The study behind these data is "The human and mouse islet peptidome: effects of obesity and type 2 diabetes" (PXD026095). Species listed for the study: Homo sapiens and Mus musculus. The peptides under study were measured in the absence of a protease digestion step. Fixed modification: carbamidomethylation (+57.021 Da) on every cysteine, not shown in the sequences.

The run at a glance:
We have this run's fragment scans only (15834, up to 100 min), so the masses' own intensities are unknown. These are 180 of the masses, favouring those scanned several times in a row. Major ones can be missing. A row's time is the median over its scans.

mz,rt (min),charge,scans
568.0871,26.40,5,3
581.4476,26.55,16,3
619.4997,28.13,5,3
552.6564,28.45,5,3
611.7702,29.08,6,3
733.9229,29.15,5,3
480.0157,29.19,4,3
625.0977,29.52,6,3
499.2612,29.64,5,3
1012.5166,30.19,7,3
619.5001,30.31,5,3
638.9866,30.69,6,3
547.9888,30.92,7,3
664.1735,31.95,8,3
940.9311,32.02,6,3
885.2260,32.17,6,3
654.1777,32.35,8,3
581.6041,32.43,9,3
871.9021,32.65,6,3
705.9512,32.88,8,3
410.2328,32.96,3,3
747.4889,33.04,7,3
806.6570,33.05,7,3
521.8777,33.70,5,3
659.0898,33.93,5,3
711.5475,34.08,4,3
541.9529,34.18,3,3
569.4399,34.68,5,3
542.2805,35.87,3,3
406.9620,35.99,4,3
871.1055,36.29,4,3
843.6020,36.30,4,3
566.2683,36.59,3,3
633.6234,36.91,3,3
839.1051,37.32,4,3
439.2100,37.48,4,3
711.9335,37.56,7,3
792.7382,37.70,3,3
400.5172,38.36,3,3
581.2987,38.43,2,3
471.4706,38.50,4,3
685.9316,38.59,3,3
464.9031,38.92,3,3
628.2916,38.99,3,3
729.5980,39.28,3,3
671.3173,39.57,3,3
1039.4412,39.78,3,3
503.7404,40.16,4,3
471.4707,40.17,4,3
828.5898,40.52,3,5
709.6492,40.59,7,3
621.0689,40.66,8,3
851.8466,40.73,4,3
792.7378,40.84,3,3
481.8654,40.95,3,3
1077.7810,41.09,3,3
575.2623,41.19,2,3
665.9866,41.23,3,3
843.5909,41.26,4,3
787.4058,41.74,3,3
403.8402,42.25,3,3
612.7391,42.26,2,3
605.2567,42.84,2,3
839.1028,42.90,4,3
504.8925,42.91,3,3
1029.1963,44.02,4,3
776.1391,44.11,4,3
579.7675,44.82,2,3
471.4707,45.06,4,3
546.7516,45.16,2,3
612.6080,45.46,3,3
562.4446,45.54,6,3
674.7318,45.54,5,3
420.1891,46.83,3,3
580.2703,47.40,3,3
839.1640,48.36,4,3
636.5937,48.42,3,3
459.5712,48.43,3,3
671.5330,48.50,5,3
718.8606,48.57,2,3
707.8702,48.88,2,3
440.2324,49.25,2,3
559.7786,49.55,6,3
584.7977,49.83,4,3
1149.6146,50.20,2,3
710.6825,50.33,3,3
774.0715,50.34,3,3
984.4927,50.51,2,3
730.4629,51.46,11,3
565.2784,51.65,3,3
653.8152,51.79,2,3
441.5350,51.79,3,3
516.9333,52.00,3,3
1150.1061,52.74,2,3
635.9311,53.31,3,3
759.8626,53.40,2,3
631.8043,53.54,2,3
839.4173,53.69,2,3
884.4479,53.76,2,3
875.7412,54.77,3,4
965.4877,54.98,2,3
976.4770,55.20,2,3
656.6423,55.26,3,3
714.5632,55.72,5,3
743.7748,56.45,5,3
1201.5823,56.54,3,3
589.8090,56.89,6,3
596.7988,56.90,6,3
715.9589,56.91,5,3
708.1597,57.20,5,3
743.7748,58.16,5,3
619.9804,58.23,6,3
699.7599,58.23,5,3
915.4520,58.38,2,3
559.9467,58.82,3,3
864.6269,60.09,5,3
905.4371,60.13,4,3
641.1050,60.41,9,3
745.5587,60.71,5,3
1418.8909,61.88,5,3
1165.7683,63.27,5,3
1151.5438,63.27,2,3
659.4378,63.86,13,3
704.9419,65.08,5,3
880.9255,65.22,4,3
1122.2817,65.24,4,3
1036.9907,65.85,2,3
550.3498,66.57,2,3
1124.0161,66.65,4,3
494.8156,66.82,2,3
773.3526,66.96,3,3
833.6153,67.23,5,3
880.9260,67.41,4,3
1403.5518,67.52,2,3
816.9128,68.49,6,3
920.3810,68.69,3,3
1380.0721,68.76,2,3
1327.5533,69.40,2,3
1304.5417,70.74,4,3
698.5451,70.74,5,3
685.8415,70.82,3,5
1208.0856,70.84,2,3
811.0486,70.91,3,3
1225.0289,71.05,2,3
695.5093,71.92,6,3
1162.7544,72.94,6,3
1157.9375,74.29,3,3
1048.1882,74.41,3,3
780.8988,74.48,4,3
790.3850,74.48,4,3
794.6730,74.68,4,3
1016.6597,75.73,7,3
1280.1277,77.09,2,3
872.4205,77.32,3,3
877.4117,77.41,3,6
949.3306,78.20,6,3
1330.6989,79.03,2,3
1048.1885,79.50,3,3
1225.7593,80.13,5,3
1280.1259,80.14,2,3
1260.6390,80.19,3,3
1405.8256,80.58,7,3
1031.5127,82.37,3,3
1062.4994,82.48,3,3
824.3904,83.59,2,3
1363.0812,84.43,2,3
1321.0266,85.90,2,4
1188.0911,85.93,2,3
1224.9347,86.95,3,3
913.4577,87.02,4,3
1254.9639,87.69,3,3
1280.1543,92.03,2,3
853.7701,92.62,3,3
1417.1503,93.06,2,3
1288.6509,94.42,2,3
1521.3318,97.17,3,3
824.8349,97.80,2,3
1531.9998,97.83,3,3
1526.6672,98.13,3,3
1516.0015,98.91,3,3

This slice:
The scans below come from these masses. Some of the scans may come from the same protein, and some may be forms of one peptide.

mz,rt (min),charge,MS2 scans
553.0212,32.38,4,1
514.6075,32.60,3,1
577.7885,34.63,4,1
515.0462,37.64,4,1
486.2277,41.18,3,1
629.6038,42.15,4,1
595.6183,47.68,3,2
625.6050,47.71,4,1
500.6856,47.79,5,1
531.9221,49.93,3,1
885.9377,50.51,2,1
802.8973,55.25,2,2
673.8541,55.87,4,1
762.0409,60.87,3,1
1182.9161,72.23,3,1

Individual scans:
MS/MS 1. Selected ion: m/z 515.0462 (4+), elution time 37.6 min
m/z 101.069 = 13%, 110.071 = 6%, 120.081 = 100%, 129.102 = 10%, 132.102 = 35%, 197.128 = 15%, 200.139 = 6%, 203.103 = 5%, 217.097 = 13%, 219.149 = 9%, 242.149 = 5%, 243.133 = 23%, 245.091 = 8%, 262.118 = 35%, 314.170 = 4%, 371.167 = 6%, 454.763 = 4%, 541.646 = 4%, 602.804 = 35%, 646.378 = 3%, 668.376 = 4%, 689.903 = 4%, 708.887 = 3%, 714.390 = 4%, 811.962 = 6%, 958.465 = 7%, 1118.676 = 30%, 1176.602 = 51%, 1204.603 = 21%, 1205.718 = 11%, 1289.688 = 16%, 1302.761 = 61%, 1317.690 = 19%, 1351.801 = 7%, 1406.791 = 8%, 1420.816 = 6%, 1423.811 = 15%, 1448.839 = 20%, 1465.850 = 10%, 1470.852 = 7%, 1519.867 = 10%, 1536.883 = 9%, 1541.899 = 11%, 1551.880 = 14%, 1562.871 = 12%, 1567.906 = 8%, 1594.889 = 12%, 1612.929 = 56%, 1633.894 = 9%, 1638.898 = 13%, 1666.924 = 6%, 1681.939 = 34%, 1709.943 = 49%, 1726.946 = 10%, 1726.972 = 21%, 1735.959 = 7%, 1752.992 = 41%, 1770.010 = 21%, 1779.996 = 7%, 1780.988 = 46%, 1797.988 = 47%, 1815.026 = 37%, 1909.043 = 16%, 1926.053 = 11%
Rank 1: FNIDKAKNLRAKAAANAQL 90%
From: Urocortin-3 (Ucn3, Q924A4, Mus musculus)
Annotated peaks:
120.081: imm F
132.102: y1
200.139: internal KA
242.149: y2-H2O
243.133: y2-NH3
245.091: b2-NH3
262.118: b2
314.170: y3-NH3
1470.852: b13
1541.899: b14
1612.929: b15
1709.943: b16-NH3
1726.972: b16
1779.996: b17-H2O
1780.988: b17-NH3
1909.043: b18-NH3
1926.053: b18

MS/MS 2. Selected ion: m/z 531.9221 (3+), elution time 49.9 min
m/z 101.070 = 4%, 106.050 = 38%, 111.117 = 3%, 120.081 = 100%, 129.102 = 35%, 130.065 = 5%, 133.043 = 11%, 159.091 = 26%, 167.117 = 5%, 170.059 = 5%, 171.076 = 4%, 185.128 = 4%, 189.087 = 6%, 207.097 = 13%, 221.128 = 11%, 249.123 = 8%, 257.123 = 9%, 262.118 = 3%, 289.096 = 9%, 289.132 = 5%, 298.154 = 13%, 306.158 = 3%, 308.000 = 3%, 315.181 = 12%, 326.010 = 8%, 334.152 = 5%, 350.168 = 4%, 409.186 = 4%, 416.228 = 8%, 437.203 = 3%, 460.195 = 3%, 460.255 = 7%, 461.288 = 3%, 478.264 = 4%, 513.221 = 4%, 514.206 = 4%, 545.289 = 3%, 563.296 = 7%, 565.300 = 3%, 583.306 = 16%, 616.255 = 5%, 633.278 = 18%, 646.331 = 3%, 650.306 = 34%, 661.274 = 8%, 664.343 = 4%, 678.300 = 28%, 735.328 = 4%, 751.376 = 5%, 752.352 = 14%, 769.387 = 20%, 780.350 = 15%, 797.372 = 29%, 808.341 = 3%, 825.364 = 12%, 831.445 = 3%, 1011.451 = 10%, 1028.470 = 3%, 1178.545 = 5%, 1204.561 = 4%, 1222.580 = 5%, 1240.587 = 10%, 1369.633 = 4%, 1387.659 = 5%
Rank 1: AGCKNFFWKTFTS 99%
From: Somatostatin (Sst, P60041, Mus musculus)
Annotated peaks:
101.070: a2
106.050: y1
120.081: imm F
133.043: imm C(cam)
159.091: imm W
189.087: y2-H2O
207.097: y2
221.128: internal TF-CO
249.123: internal TF
262.118: internal NF
289.096: b3
289.132: internal CK
306.158: internal FW-CO
315.181: internal WK
334.152: internal FW
350.168: internal TFT
409.186: internal NFF
416.228: internal WKT
437.203: y4-H2O
460.195: internal GCKN
478.264: internal KTFT
513.221: b5-H2O
514.206: b5-NH3
563.296: internal FWKT
565.300: y5-H2O
583.306: y5
650.306: a6
661.274: b6-NH3
678.300: b6
751.376: y6-H2O
752.352: y6-NH3
769.387: y6
797.372: prec^2
808.341: b7-NH3
825.364: b7
1011.451: b8
1222.580: b10-H2O
1240.587: b10
1387.659: b11

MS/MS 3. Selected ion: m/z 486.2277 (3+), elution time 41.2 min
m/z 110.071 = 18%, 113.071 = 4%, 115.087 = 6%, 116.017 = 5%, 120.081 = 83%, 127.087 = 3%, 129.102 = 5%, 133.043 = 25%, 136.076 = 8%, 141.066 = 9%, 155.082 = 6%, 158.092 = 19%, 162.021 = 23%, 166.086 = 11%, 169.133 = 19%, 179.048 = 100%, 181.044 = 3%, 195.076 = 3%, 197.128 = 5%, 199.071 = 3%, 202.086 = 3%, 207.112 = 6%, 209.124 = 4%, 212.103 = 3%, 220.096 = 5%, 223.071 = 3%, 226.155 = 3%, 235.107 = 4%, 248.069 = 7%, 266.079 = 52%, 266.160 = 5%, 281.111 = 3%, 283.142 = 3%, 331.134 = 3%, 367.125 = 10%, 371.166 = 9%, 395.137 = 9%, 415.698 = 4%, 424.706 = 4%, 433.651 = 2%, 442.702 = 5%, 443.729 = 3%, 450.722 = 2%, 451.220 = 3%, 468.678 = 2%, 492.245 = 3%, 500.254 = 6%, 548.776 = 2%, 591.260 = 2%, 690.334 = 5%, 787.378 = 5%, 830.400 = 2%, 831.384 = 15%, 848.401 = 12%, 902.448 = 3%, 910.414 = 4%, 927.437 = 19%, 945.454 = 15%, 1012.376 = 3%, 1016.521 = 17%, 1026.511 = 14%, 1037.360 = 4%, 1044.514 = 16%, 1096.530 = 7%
Rank 1: HKFYNTGPVFSC 99%
From: Urocortin-3 (Ucn3, Q924A4, Mus musculus)
Annotated peaks:
110.071: imm H
120.081: imm F
127.087: internal GP-CO
133.043: imm C(cam)
136.076: imm Y
155.082: internal GP
169.133: internal PV-CO
179.048: y1
197.128: internal PV
207.112: internal FS-CO
235.107: internal FS
248.069: y2-H2O
266.079: y2
266.160: b2
395.137: y3-H2O
415.698: b7-H2O^2
424.706: b7^2
591.260: y5-H2O
690.334: b5
830.400: b7-H2O
848.401: b7
927.437: b8-H2O
945.454: b8
1016.521: a9
1026.511: b9-H2O
1044.514: b9

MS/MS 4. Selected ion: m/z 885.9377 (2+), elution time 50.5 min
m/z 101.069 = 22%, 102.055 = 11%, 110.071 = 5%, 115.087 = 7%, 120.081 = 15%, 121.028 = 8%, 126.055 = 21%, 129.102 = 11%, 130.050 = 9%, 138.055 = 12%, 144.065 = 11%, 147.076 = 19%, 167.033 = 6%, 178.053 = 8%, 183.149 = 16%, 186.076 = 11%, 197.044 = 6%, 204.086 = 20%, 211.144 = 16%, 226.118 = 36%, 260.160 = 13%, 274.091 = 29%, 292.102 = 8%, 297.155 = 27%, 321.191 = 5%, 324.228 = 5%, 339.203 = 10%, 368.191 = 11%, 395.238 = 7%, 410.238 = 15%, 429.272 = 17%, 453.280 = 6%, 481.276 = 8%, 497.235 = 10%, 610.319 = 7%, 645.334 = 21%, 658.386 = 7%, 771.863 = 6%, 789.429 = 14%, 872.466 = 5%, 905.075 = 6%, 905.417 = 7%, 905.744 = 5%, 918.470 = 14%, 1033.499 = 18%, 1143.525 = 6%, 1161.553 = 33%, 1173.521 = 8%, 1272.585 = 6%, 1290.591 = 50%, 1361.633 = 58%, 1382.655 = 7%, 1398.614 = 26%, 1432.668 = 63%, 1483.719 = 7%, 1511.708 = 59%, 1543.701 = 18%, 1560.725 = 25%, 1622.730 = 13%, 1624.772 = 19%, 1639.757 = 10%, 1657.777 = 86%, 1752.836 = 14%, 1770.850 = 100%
Rank 1: LPQAAEQDEMRLELQ 99%
From: Somatostatin (Sst, P60041, Mus musculus)
Annotated peaks:
102.055: imm E
130.050: y1-NH3
147.076: y1
183.149: a2
211.144: b2
226.118: internal PQ
260.160: y2
297.155: internal PQA
321.191: b3-H2O
339.203: b3
368.191: internal PQAA
410.238: b4
453.280: a5
481.276: b5
497.235: internal PQAAE
610.319: b6
658.386: y5
771.863: y13-H2O^2
789.429: y6
918.470: y7
1033.499: y8
1161.553: y9
1272.585: y10-H2O
1290.591: y10
1361.633: y11
1432.668: y12
1483.719: a13
1511.708: b13
1543.701: y13-NH3
1560.725: y13
1639.757: y14-H2O
1657.777: y14

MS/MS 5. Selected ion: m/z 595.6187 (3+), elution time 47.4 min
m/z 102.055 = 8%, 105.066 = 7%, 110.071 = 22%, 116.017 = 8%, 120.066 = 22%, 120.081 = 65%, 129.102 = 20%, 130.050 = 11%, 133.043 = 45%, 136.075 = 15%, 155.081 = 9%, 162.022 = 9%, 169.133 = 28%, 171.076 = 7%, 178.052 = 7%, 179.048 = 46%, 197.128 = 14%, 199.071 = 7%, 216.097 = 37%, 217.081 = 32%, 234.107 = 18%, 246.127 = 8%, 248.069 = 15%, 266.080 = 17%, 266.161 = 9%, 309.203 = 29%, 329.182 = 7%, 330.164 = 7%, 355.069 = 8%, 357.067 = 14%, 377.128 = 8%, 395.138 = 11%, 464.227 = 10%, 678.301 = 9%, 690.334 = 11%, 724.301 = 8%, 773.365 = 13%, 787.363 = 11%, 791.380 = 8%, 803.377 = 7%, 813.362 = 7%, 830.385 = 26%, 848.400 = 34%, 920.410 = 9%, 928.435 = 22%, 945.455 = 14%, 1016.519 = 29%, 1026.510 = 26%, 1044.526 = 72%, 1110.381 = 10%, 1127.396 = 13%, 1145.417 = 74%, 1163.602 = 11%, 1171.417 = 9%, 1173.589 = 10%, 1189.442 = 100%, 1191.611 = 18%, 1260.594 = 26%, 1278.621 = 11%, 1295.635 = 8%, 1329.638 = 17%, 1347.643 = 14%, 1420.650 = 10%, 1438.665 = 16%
Relative to scan 3, this peptide measures about 328.17 Da heavier. Recurring here: that scan's b2, b5, b7, b8 and b9.
Rank 1: HKFYNTGPVFSCLNT 99%
From: Urocortin-3 (Ucn3, Q924A4, Mus musculus)
Annotated peaks:
102.055: y1-H2O
110.071: imm H
120.066: y1
120.081: imm F
133.043: imm C(cam)
136.075: imm Y
155.081: internal GP
169.133: internal PV-CO
197.128: internal PV
216.097: y2-H2O
217.081: y2-NH3
234.107: y2
248.069: internal SC
266.161: b2
329.182: y3-H2O
330.164: y3-NH3
377.128: internal FSC-H2O
395.138: internal FSC
464.227: b8-H2O^2
690.334: b5
724.301: y6-NH3
773.365: b6-H2O
791.380: b6
830.385: b7-H2O
848.400: b7
920.410: y8-NH3
928.435: b8-NH3
945.455: b8
1026.510: b9-H2O
1044.526: b9
1173.589: b10-H2O
1260.594: b11-H2O
1278.621: b11
1420.650: b12-H2O
1438.665: b12

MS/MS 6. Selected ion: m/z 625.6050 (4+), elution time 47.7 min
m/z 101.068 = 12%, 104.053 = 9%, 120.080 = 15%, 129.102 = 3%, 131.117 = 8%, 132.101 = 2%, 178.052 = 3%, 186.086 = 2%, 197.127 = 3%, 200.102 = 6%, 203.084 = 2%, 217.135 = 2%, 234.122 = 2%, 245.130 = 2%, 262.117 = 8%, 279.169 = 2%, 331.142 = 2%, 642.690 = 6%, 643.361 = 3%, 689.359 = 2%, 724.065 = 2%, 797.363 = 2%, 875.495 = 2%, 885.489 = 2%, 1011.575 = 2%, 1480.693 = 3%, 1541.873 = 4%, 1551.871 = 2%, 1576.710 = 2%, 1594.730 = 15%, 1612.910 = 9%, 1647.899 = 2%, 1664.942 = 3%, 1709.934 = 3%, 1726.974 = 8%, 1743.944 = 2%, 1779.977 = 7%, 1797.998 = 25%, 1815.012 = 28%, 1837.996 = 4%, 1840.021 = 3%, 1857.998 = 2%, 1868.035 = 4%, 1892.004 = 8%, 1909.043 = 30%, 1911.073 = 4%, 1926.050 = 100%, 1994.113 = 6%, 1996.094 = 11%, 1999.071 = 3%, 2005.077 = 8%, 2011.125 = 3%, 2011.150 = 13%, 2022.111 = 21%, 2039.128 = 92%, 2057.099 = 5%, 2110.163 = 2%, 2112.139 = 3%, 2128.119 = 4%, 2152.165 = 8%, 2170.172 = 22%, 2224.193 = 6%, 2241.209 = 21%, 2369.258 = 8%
Compared with scan 1, this peptide measures about 442.24 Da heavier. Shared peaks include scan 1's b2, b14, b15, b16 and b18.
Rank 1: FNIDKAKNLRAKAAANAQLMAQI-[Amidated] 99%
From: Urocortin-3 (Ucn3, Q924A4, Mus musculus)
Annotated peaks:
104.053: imm M
120.080: imm F
131.117: y1
186.086: internal AN
200.102: internal AQ
203.084: internal MA
217.135: internal LM-CO
234.122: a2
245.130: internal LM
262.117: b2
331.142: internal MAQ
642.690: b18^3
689.359: b6
724.065: b20^3
1541.873: b14
1551.871: y15-NH3
1612.910: b15
1709.934: b16-NH3
1726.974: b16
1779.977: b17-H2O
1797.998: b17
1909.043: b18-NH3
1926.050: b18
2011.150: a19
2022.111: b19-NH3
2039.128: b19
2152.165: b20-H2O
2170.172: b20
2224.193: b21-NH3
2241.209: b21
2369.258: b22

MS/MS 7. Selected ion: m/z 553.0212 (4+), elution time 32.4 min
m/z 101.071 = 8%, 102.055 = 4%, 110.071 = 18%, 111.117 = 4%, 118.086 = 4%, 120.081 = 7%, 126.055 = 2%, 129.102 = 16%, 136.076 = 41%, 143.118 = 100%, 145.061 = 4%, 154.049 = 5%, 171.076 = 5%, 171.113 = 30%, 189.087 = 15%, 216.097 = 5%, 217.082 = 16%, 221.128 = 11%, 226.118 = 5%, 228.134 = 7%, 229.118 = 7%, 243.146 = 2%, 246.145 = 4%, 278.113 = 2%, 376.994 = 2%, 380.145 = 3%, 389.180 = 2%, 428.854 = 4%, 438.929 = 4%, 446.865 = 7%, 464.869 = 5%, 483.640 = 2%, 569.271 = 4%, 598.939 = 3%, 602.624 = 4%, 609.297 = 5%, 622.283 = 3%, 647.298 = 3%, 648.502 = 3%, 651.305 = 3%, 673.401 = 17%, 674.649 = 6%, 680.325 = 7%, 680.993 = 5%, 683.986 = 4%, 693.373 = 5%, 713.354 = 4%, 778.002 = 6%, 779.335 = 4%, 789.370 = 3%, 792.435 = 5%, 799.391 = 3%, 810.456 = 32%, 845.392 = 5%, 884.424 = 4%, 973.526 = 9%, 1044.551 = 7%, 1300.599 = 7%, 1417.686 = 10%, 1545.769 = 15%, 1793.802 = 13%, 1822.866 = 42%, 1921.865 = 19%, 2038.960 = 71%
Rank 1: AVSEYNKGSNDAYHSRAIQV 99%
From: Cystatin-C (Cst3, P21460, Mus musculus)
Annotated peaks:
101.071: imm Q
102.055: imm E
110.071: imm H
118.086: y1
136.076: imm Y
143.118: a2
145.061: internal GS
171.113: b2
189.087: internal SE-CO
217.082: internal SE
228.134: y2-H2O
229.118: y2-NH3
243.146: internal NK
246.145: y2
278.113: internal YN
380.145: internal SEY
651.305: y17^3
673.401: y6
680.325: y18^3
713.354: y19^3
792.435: y7-H2O
810.456: y7
973.526: y8
1044.551: y9
1417.686: y13
1545.769: y14
1822.866: y16
2038.960: y18

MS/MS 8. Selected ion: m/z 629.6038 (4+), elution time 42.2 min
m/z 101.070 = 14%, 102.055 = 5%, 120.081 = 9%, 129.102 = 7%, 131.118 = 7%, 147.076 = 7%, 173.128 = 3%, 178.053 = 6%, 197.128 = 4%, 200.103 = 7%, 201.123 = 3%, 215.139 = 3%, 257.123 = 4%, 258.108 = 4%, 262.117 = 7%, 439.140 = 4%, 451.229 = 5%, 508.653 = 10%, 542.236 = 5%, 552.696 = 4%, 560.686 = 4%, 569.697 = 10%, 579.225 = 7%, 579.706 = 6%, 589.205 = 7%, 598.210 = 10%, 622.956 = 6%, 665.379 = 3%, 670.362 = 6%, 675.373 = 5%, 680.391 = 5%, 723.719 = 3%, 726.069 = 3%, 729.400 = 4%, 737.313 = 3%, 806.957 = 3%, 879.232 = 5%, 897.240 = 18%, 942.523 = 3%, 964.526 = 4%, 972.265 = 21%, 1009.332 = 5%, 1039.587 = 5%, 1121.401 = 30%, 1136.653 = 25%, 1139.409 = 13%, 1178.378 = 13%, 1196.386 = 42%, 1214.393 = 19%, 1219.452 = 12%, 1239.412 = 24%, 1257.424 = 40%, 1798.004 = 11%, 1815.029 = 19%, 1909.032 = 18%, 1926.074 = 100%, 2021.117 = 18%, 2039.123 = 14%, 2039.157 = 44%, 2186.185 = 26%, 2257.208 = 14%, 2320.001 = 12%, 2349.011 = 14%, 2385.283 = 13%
Relative to scan 6, this peptide measures about 16.00 Da heavier. Recurring here: scan 6's b2, b17, b18, b19 and y1. Moved by the same mass, divided by the ion's charge: scan 6's b20 to 2186.185, b20^3 to 729.400, b21 to 2257.208, b22 to 2385.283.
Rank 1: FNIDKAKNLRAKAAANAQLM[Oxidation]AQI-[Amidated] 90%
From: Urocortin-3 (Ucn3, Q924A4, Mus musculus)
Annotated peaks:
101.070: imm Q
120.081: imm F
131.118: y1
257.123: internal AAN
262.117: b2
680.391: b19^3
729.400: b20^3
806.957: b15^2
1798.004: b17
1909.032: b18-NH3
1926.074: b18
2021.117: b19-H2O
2039.157: b19
2186.185: b20
2257.208: b21
2385.283: b22

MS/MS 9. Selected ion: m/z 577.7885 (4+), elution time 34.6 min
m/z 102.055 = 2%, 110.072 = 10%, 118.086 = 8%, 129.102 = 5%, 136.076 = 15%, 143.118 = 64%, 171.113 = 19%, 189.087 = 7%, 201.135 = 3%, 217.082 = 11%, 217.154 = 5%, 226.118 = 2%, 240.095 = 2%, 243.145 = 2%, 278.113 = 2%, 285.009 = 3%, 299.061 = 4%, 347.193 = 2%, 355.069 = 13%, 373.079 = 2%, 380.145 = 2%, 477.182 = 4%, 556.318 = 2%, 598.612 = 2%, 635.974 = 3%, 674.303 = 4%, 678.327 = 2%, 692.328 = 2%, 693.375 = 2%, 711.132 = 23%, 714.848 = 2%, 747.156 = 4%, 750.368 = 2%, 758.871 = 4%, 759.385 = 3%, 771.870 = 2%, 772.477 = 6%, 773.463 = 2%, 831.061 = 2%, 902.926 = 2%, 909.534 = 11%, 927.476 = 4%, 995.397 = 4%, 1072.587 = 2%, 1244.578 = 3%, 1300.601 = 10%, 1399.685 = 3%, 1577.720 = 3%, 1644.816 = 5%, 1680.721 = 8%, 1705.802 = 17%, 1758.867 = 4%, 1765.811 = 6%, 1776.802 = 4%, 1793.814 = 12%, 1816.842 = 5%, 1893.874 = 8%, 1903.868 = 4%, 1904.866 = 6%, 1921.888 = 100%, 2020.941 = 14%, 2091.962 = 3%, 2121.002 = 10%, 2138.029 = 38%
Compared with scan 7, the neutral mass is about 99.07 Da heavier. Recurring here: that scan's b2 and y1. Shifted by that mass: scan 7's y6 to 772.477 (y7 here), y7 to 909.534 (y8 here), y8 to 1072.587 (y9 here), y14 to 1644.816 (y15 here), y18 to 2138.029 (y19 here).
Rank 1: AVSEYNKGSNDAYHSRAIQVV 90%
From: Cystatin-C (Cst3, P21460, Mus musculus)
Annotated peaks:
102.055: imm E
110.072: imm H
118.086: y1
136.076: imm Y
143.118: a2
171.113: b2
217.154: y2
380.145: internal SEY
678.327: y12-NH3^2
750.368: y14-NH3^2
758.871: y14^2
772.477: y7
909.534: y8
1072.587: y9
1644.816: y15
1758.867: y16
2091.962: b19
2121.002: y19-NH3
2138.029: y19

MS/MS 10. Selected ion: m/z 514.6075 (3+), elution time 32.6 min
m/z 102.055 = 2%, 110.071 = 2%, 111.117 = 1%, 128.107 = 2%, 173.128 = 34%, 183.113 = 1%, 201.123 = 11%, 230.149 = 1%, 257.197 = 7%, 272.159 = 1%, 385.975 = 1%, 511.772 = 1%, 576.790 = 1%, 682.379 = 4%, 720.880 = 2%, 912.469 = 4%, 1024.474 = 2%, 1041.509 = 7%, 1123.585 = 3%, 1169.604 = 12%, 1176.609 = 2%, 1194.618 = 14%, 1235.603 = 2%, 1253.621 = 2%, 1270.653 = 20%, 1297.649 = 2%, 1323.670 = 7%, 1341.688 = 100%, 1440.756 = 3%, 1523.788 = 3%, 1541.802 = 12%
Rank 1: TVATKETEGFRRF 99%
From: Procollagen-lysine,2-oxoglutarate 5-dioxygenase 1 (Plod1, Q9R0E2, Mus musculus)
Annotated peaks:
102.055: imm E
173.128: a2
183.113: b2-H2O
201.123: b2
230.149: internal TK
272.159: b3
576.790: y9-NH3^2
682.379: y5
720.880: y12^2
912.469: y7
1024.474: y8-NH3
1041.509: y8
1169.604: y9
1253.621: y10-NH3
1270.653: y10
1323.670: y11-H2O
1341.688: y11
1440.756: y12
1541.802: prec

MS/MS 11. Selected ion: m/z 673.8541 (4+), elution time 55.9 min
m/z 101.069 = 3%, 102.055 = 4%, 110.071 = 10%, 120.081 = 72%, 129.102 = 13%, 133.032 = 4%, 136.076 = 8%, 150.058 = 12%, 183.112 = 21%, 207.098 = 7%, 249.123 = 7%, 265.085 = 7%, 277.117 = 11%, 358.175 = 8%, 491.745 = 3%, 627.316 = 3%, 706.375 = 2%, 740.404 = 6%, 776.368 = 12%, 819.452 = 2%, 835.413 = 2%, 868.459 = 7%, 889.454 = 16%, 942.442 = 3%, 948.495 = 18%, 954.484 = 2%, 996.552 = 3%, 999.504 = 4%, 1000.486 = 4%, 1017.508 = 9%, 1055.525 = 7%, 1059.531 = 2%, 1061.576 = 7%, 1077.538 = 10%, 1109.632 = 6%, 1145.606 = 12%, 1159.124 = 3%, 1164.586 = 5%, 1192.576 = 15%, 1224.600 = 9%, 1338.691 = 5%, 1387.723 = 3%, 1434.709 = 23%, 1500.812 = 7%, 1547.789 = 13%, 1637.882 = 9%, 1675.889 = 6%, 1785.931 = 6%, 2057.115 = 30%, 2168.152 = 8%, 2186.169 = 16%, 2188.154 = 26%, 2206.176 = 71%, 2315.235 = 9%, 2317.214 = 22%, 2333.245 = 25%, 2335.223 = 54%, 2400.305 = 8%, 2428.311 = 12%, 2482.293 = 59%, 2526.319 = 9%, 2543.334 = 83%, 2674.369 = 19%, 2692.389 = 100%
Rank 1: [Gln->pyro-Glu]-QVFEGQNRIHLEIKQLNRQLDM 99%
From: Protein ERGIC-53 (Lman1, Q9D0F3, Mus musculus)
Annotated peaks:
101.069: imm Q
102.055: imm E
110.071: imm H
120.081: imm F
150.058: y1
183.112: a2
249.123: internal FE-CO
265.085: y2
277.117: internal FE
358.175: b3
776.368: y6
889.454: y7
942.442: b8
999.504: y8-H2O
1000.486: y8-NH3
1017.508: y8
1055.525: b9
1145.606: y9
1159.124: y19-H2O^2
1164.586: a10
1192.576: b10
1387.723: y11
1434.709: b12
1500.812: y12
1547.789: b13
1637.882: y13
1675.889: b14
1785.931: b15-H2O
2188.154: y18-H2O
2206.176: y18
2315.235: b19
2317.214: y19-H2O
2335.223: y19
2400.305: a20
2428.311: b20
2482.293: y20
2526.319: b21-NH3
2543.334: b21
2692.389: prec

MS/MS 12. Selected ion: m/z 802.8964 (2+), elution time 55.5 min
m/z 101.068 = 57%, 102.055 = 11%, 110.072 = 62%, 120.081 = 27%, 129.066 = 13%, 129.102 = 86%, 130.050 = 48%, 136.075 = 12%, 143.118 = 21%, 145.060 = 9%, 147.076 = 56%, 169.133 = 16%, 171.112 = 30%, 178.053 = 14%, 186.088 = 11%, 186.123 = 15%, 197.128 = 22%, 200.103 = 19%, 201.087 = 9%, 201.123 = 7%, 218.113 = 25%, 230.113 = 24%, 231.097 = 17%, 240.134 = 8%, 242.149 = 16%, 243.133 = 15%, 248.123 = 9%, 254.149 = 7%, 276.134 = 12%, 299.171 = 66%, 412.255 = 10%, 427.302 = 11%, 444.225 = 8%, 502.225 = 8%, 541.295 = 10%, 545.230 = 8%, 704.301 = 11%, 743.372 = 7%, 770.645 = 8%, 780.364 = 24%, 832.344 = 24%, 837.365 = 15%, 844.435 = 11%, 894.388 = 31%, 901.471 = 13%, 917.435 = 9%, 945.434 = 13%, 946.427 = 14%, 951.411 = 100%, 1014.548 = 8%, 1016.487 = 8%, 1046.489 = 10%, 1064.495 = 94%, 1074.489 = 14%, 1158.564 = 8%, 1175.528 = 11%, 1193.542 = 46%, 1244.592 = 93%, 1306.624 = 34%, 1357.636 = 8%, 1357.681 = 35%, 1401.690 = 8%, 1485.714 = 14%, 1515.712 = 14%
Rank 1: LGAGIERM[Oxidation]GLAMGGAGGA 95%
From: Heterogeneous nuclear ribonucleoprotein M (Hnrnpm, Q9D0E1, Mus musculus)
Annotated peaks:
102.055: imm E
129.066: y2-H2O
143.118: a2
147.076: y2
171.112: b2
186.088: y3-H2O
242.149: b3
299.171: b4
412.255: b5
541.295: b6
844.435: b8
1014.548: b10
1064.495: y12
1175.528: y13-H2O
1193.542: y13
1306.624: y14
1401.690: b15
1515.712: b17

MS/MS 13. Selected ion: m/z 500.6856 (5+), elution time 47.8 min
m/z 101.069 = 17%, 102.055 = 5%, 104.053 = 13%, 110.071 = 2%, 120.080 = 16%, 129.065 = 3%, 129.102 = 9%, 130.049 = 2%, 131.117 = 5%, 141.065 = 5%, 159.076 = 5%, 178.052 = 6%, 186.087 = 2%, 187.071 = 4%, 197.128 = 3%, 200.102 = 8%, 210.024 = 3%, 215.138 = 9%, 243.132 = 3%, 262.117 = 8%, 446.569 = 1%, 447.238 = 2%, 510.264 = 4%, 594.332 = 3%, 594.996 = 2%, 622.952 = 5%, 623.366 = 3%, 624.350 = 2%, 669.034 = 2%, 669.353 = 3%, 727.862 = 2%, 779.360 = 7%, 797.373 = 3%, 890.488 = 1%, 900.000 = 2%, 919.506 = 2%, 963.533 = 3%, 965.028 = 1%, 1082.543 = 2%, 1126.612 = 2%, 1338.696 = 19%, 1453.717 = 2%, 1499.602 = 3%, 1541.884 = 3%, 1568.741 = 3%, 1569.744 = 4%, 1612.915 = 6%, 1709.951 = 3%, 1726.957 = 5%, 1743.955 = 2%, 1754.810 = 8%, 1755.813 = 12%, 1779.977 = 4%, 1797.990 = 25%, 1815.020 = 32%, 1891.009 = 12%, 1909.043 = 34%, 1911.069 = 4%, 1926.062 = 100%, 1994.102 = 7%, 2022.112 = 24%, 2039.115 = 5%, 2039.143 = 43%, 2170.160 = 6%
The same neutral mass as scan 6, at another charge and at about the same time. The peaks in common include scan 6's b14, b15, b16, b17, b18, b19, b20 and y1.
Rank 1: FNIDKAKNLRAKAAANAQLMAQI-[Amidated] 90%
From: Urocortin-3 (Ucn3, Q924A4, Mus musculus)
Annotated peaks:
104.053: imm M
120.080: imm F
131.117: y1
186.087: internal AN
200.102: internal AQ
262.117: b2
890.488: b17-H2O^2
963.533: b18^2
1541.884: b14
1612.915: b15
1709.951: b16-NH3
1726.957: b16
1779.977: b17-H2O
1797.990: b17
1909.043: b18-NH3
1926.062: b18
2022.112: b19-NH3
2039.143: b19
2170.160: b20

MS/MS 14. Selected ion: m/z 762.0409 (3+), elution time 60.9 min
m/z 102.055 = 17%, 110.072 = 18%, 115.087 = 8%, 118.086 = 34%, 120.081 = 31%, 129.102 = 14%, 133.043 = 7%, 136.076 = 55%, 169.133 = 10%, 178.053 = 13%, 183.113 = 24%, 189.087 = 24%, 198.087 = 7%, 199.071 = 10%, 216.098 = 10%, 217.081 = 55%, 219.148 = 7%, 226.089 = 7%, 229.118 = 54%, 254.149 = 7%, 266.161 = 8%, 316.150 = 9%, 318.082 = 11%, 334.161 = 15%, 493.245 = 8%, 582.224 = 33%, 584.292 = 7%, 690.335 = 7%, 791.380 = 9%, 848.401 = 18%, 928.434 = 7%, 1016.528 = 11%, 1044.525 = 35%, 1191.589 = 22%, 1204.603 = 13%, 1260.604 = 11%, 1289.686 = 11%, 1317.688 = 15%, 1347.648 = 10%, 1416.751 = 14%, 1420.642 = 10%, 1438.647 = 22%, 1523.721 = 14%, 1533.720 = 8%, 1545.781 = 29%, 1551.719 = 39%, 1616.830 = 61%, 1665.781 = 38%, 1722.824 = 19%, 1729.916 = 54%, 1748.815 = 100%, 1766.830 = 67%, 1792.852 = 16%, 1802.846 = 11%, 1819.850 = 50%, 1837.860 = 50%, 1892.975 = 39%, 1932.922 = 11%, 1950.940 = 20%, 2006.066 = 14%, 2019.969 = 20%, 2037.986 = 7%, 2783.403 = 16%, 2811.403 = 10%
Relative to scan 5, this peptide measures about 499.27 Da heavier. The peaks in common include scan 5's b2, b5, b6, b7, b9 and b12.
Rank 1: HKFYNTGPVFSCLNTALSEV 99%
From: Urocortin-3 (Ucn3, Q924A4, Mus musculus)
Annotated peaks:
102.055: imm E
110.072: imm H
118.086: y1
120.081: imm F
133.043: imm C(cam)
136.076: imm Y
189.087: internal SE-CO
198.087: internal NT-H2O
199.071: internal SE-H2O
216.098: internal NT
217.081: internal SE
229.118: y2-H2O
254.149: internal GPV
266.161: b2
316.150: y3-H2O
334.161: y3
690.335: b5
791.380: b6
848.401: b7
928.434: b8-NH3
1016.528: a9
1044.525: b9
1191.589: b10
1260.604: b11-H2O
1420.642: b12-H2O
1438.647: b12
1533.720: b13-H2O
1551.719: b13
1665.781: b14
1748.815: b15-H2O
1766.830: b15
1819.850: b16-H2O
1837.860: b16
1932.922: b17-H2O
1950.940: b17
2019.969: b18-H2O
2037.986: b18

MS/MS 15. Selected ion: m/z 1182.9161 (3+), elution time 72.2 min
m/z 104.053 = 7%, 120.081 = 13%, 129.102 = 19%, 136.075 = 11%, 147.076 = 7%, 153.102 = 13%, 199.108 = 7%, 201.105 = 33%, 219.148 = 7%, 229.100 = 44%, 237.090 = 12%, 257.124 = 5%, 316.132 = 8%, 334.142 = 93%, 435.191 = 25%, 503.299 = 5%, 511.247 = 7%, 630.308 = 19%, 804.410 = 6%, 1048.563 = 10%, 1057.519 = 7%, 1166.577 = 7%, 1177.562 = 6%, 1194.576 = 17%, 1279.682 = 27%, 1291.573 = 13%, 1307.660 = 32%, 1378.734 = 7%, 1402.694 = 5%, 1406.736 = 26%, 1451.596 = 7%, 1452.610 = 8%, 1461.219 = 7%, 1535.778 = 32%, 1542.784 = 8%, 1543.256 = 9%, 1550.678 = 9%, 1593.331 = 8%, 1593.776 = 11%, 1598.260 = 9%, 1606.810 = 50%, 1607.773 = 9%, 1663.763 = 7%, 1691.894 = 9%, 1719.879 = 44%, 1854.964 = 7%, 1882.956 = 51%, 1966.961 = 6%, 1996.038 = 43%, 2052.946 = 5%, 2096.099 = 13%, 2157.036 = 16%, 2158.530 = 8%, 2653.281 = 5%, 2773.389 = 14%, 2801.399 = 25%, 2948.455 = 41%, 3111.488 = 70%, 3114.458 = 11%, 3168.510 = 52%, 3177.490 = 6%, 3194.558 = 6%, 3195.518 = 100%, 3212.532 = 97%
Rank 1: no peptide assigned

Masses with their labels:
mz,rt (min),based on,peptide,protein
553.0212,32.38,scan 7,AVSEYNKGSNDAYHSRAIQV,Cst3
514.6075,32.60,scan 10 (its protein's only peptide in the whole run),TVATKETEGFRRF,Plod1 (rests on one peptide)
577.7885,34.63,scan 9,AVSEYNKGSNDAYHSRAIQVV,Cst3
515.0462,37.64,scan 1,FNIDKAKNLRAKAAANAQL,Ucn3
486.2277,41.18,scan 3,HKFYNTGPVFSC,Ucn3
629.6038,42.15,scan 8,FNIDKAKNLRAKAAANAQLM[Oxidation]AQI-[Amidated],Ucn3
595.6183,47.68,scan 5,HKFYNTGPVFSCLNT,Ucn3
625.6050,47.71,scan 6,FNIDKAKNLRAKAAANAQLMAQI-[Amidated],Ucn3
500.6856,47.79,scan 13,FNIDKAKNLRAKAAANAQLMAQI-[Amidated],Ucn3
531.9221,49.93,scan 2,AGCKNFFWKTFTS,Sst
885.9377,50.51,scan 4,LPQAAEQDEMRLELQ,Sst
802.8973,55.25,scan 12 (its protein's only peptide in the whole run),LGAGIERM[Oxidation]GLAMGGAGGA,Hnrnpm (rests on one peptide)
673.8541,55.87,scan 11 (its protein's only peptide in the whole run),[Gln->pyro-Glu]-QVFEGQNRIHLEIKQLNRQLDM,Lman1 (rests on one peptide)
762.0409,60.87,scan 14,HKFYNTGPVFSCLNTALSEV,Ucn3
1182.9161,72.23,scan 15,no label,-

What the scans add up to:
- Scans 1, 3, 5, 6, 8, 13 and 14: 5 peptides of Urocortin-3 (Ucn3, Q924A4, Mus musculus). These scans cover residues 24-43 and 138-160 of its 164 residues.
- Scans 2 and 4: 2 peptides of Somatostatin (Sst, P60041, Mus musculus). These scans cover residues 73-87 and 103-115 of its 116 residues.
- Scans 7 and 9: 2 peptides of Cystatin-C (Cst3, P21460, Mus musculus). These scans cover residues 50-70 of its 140 residues.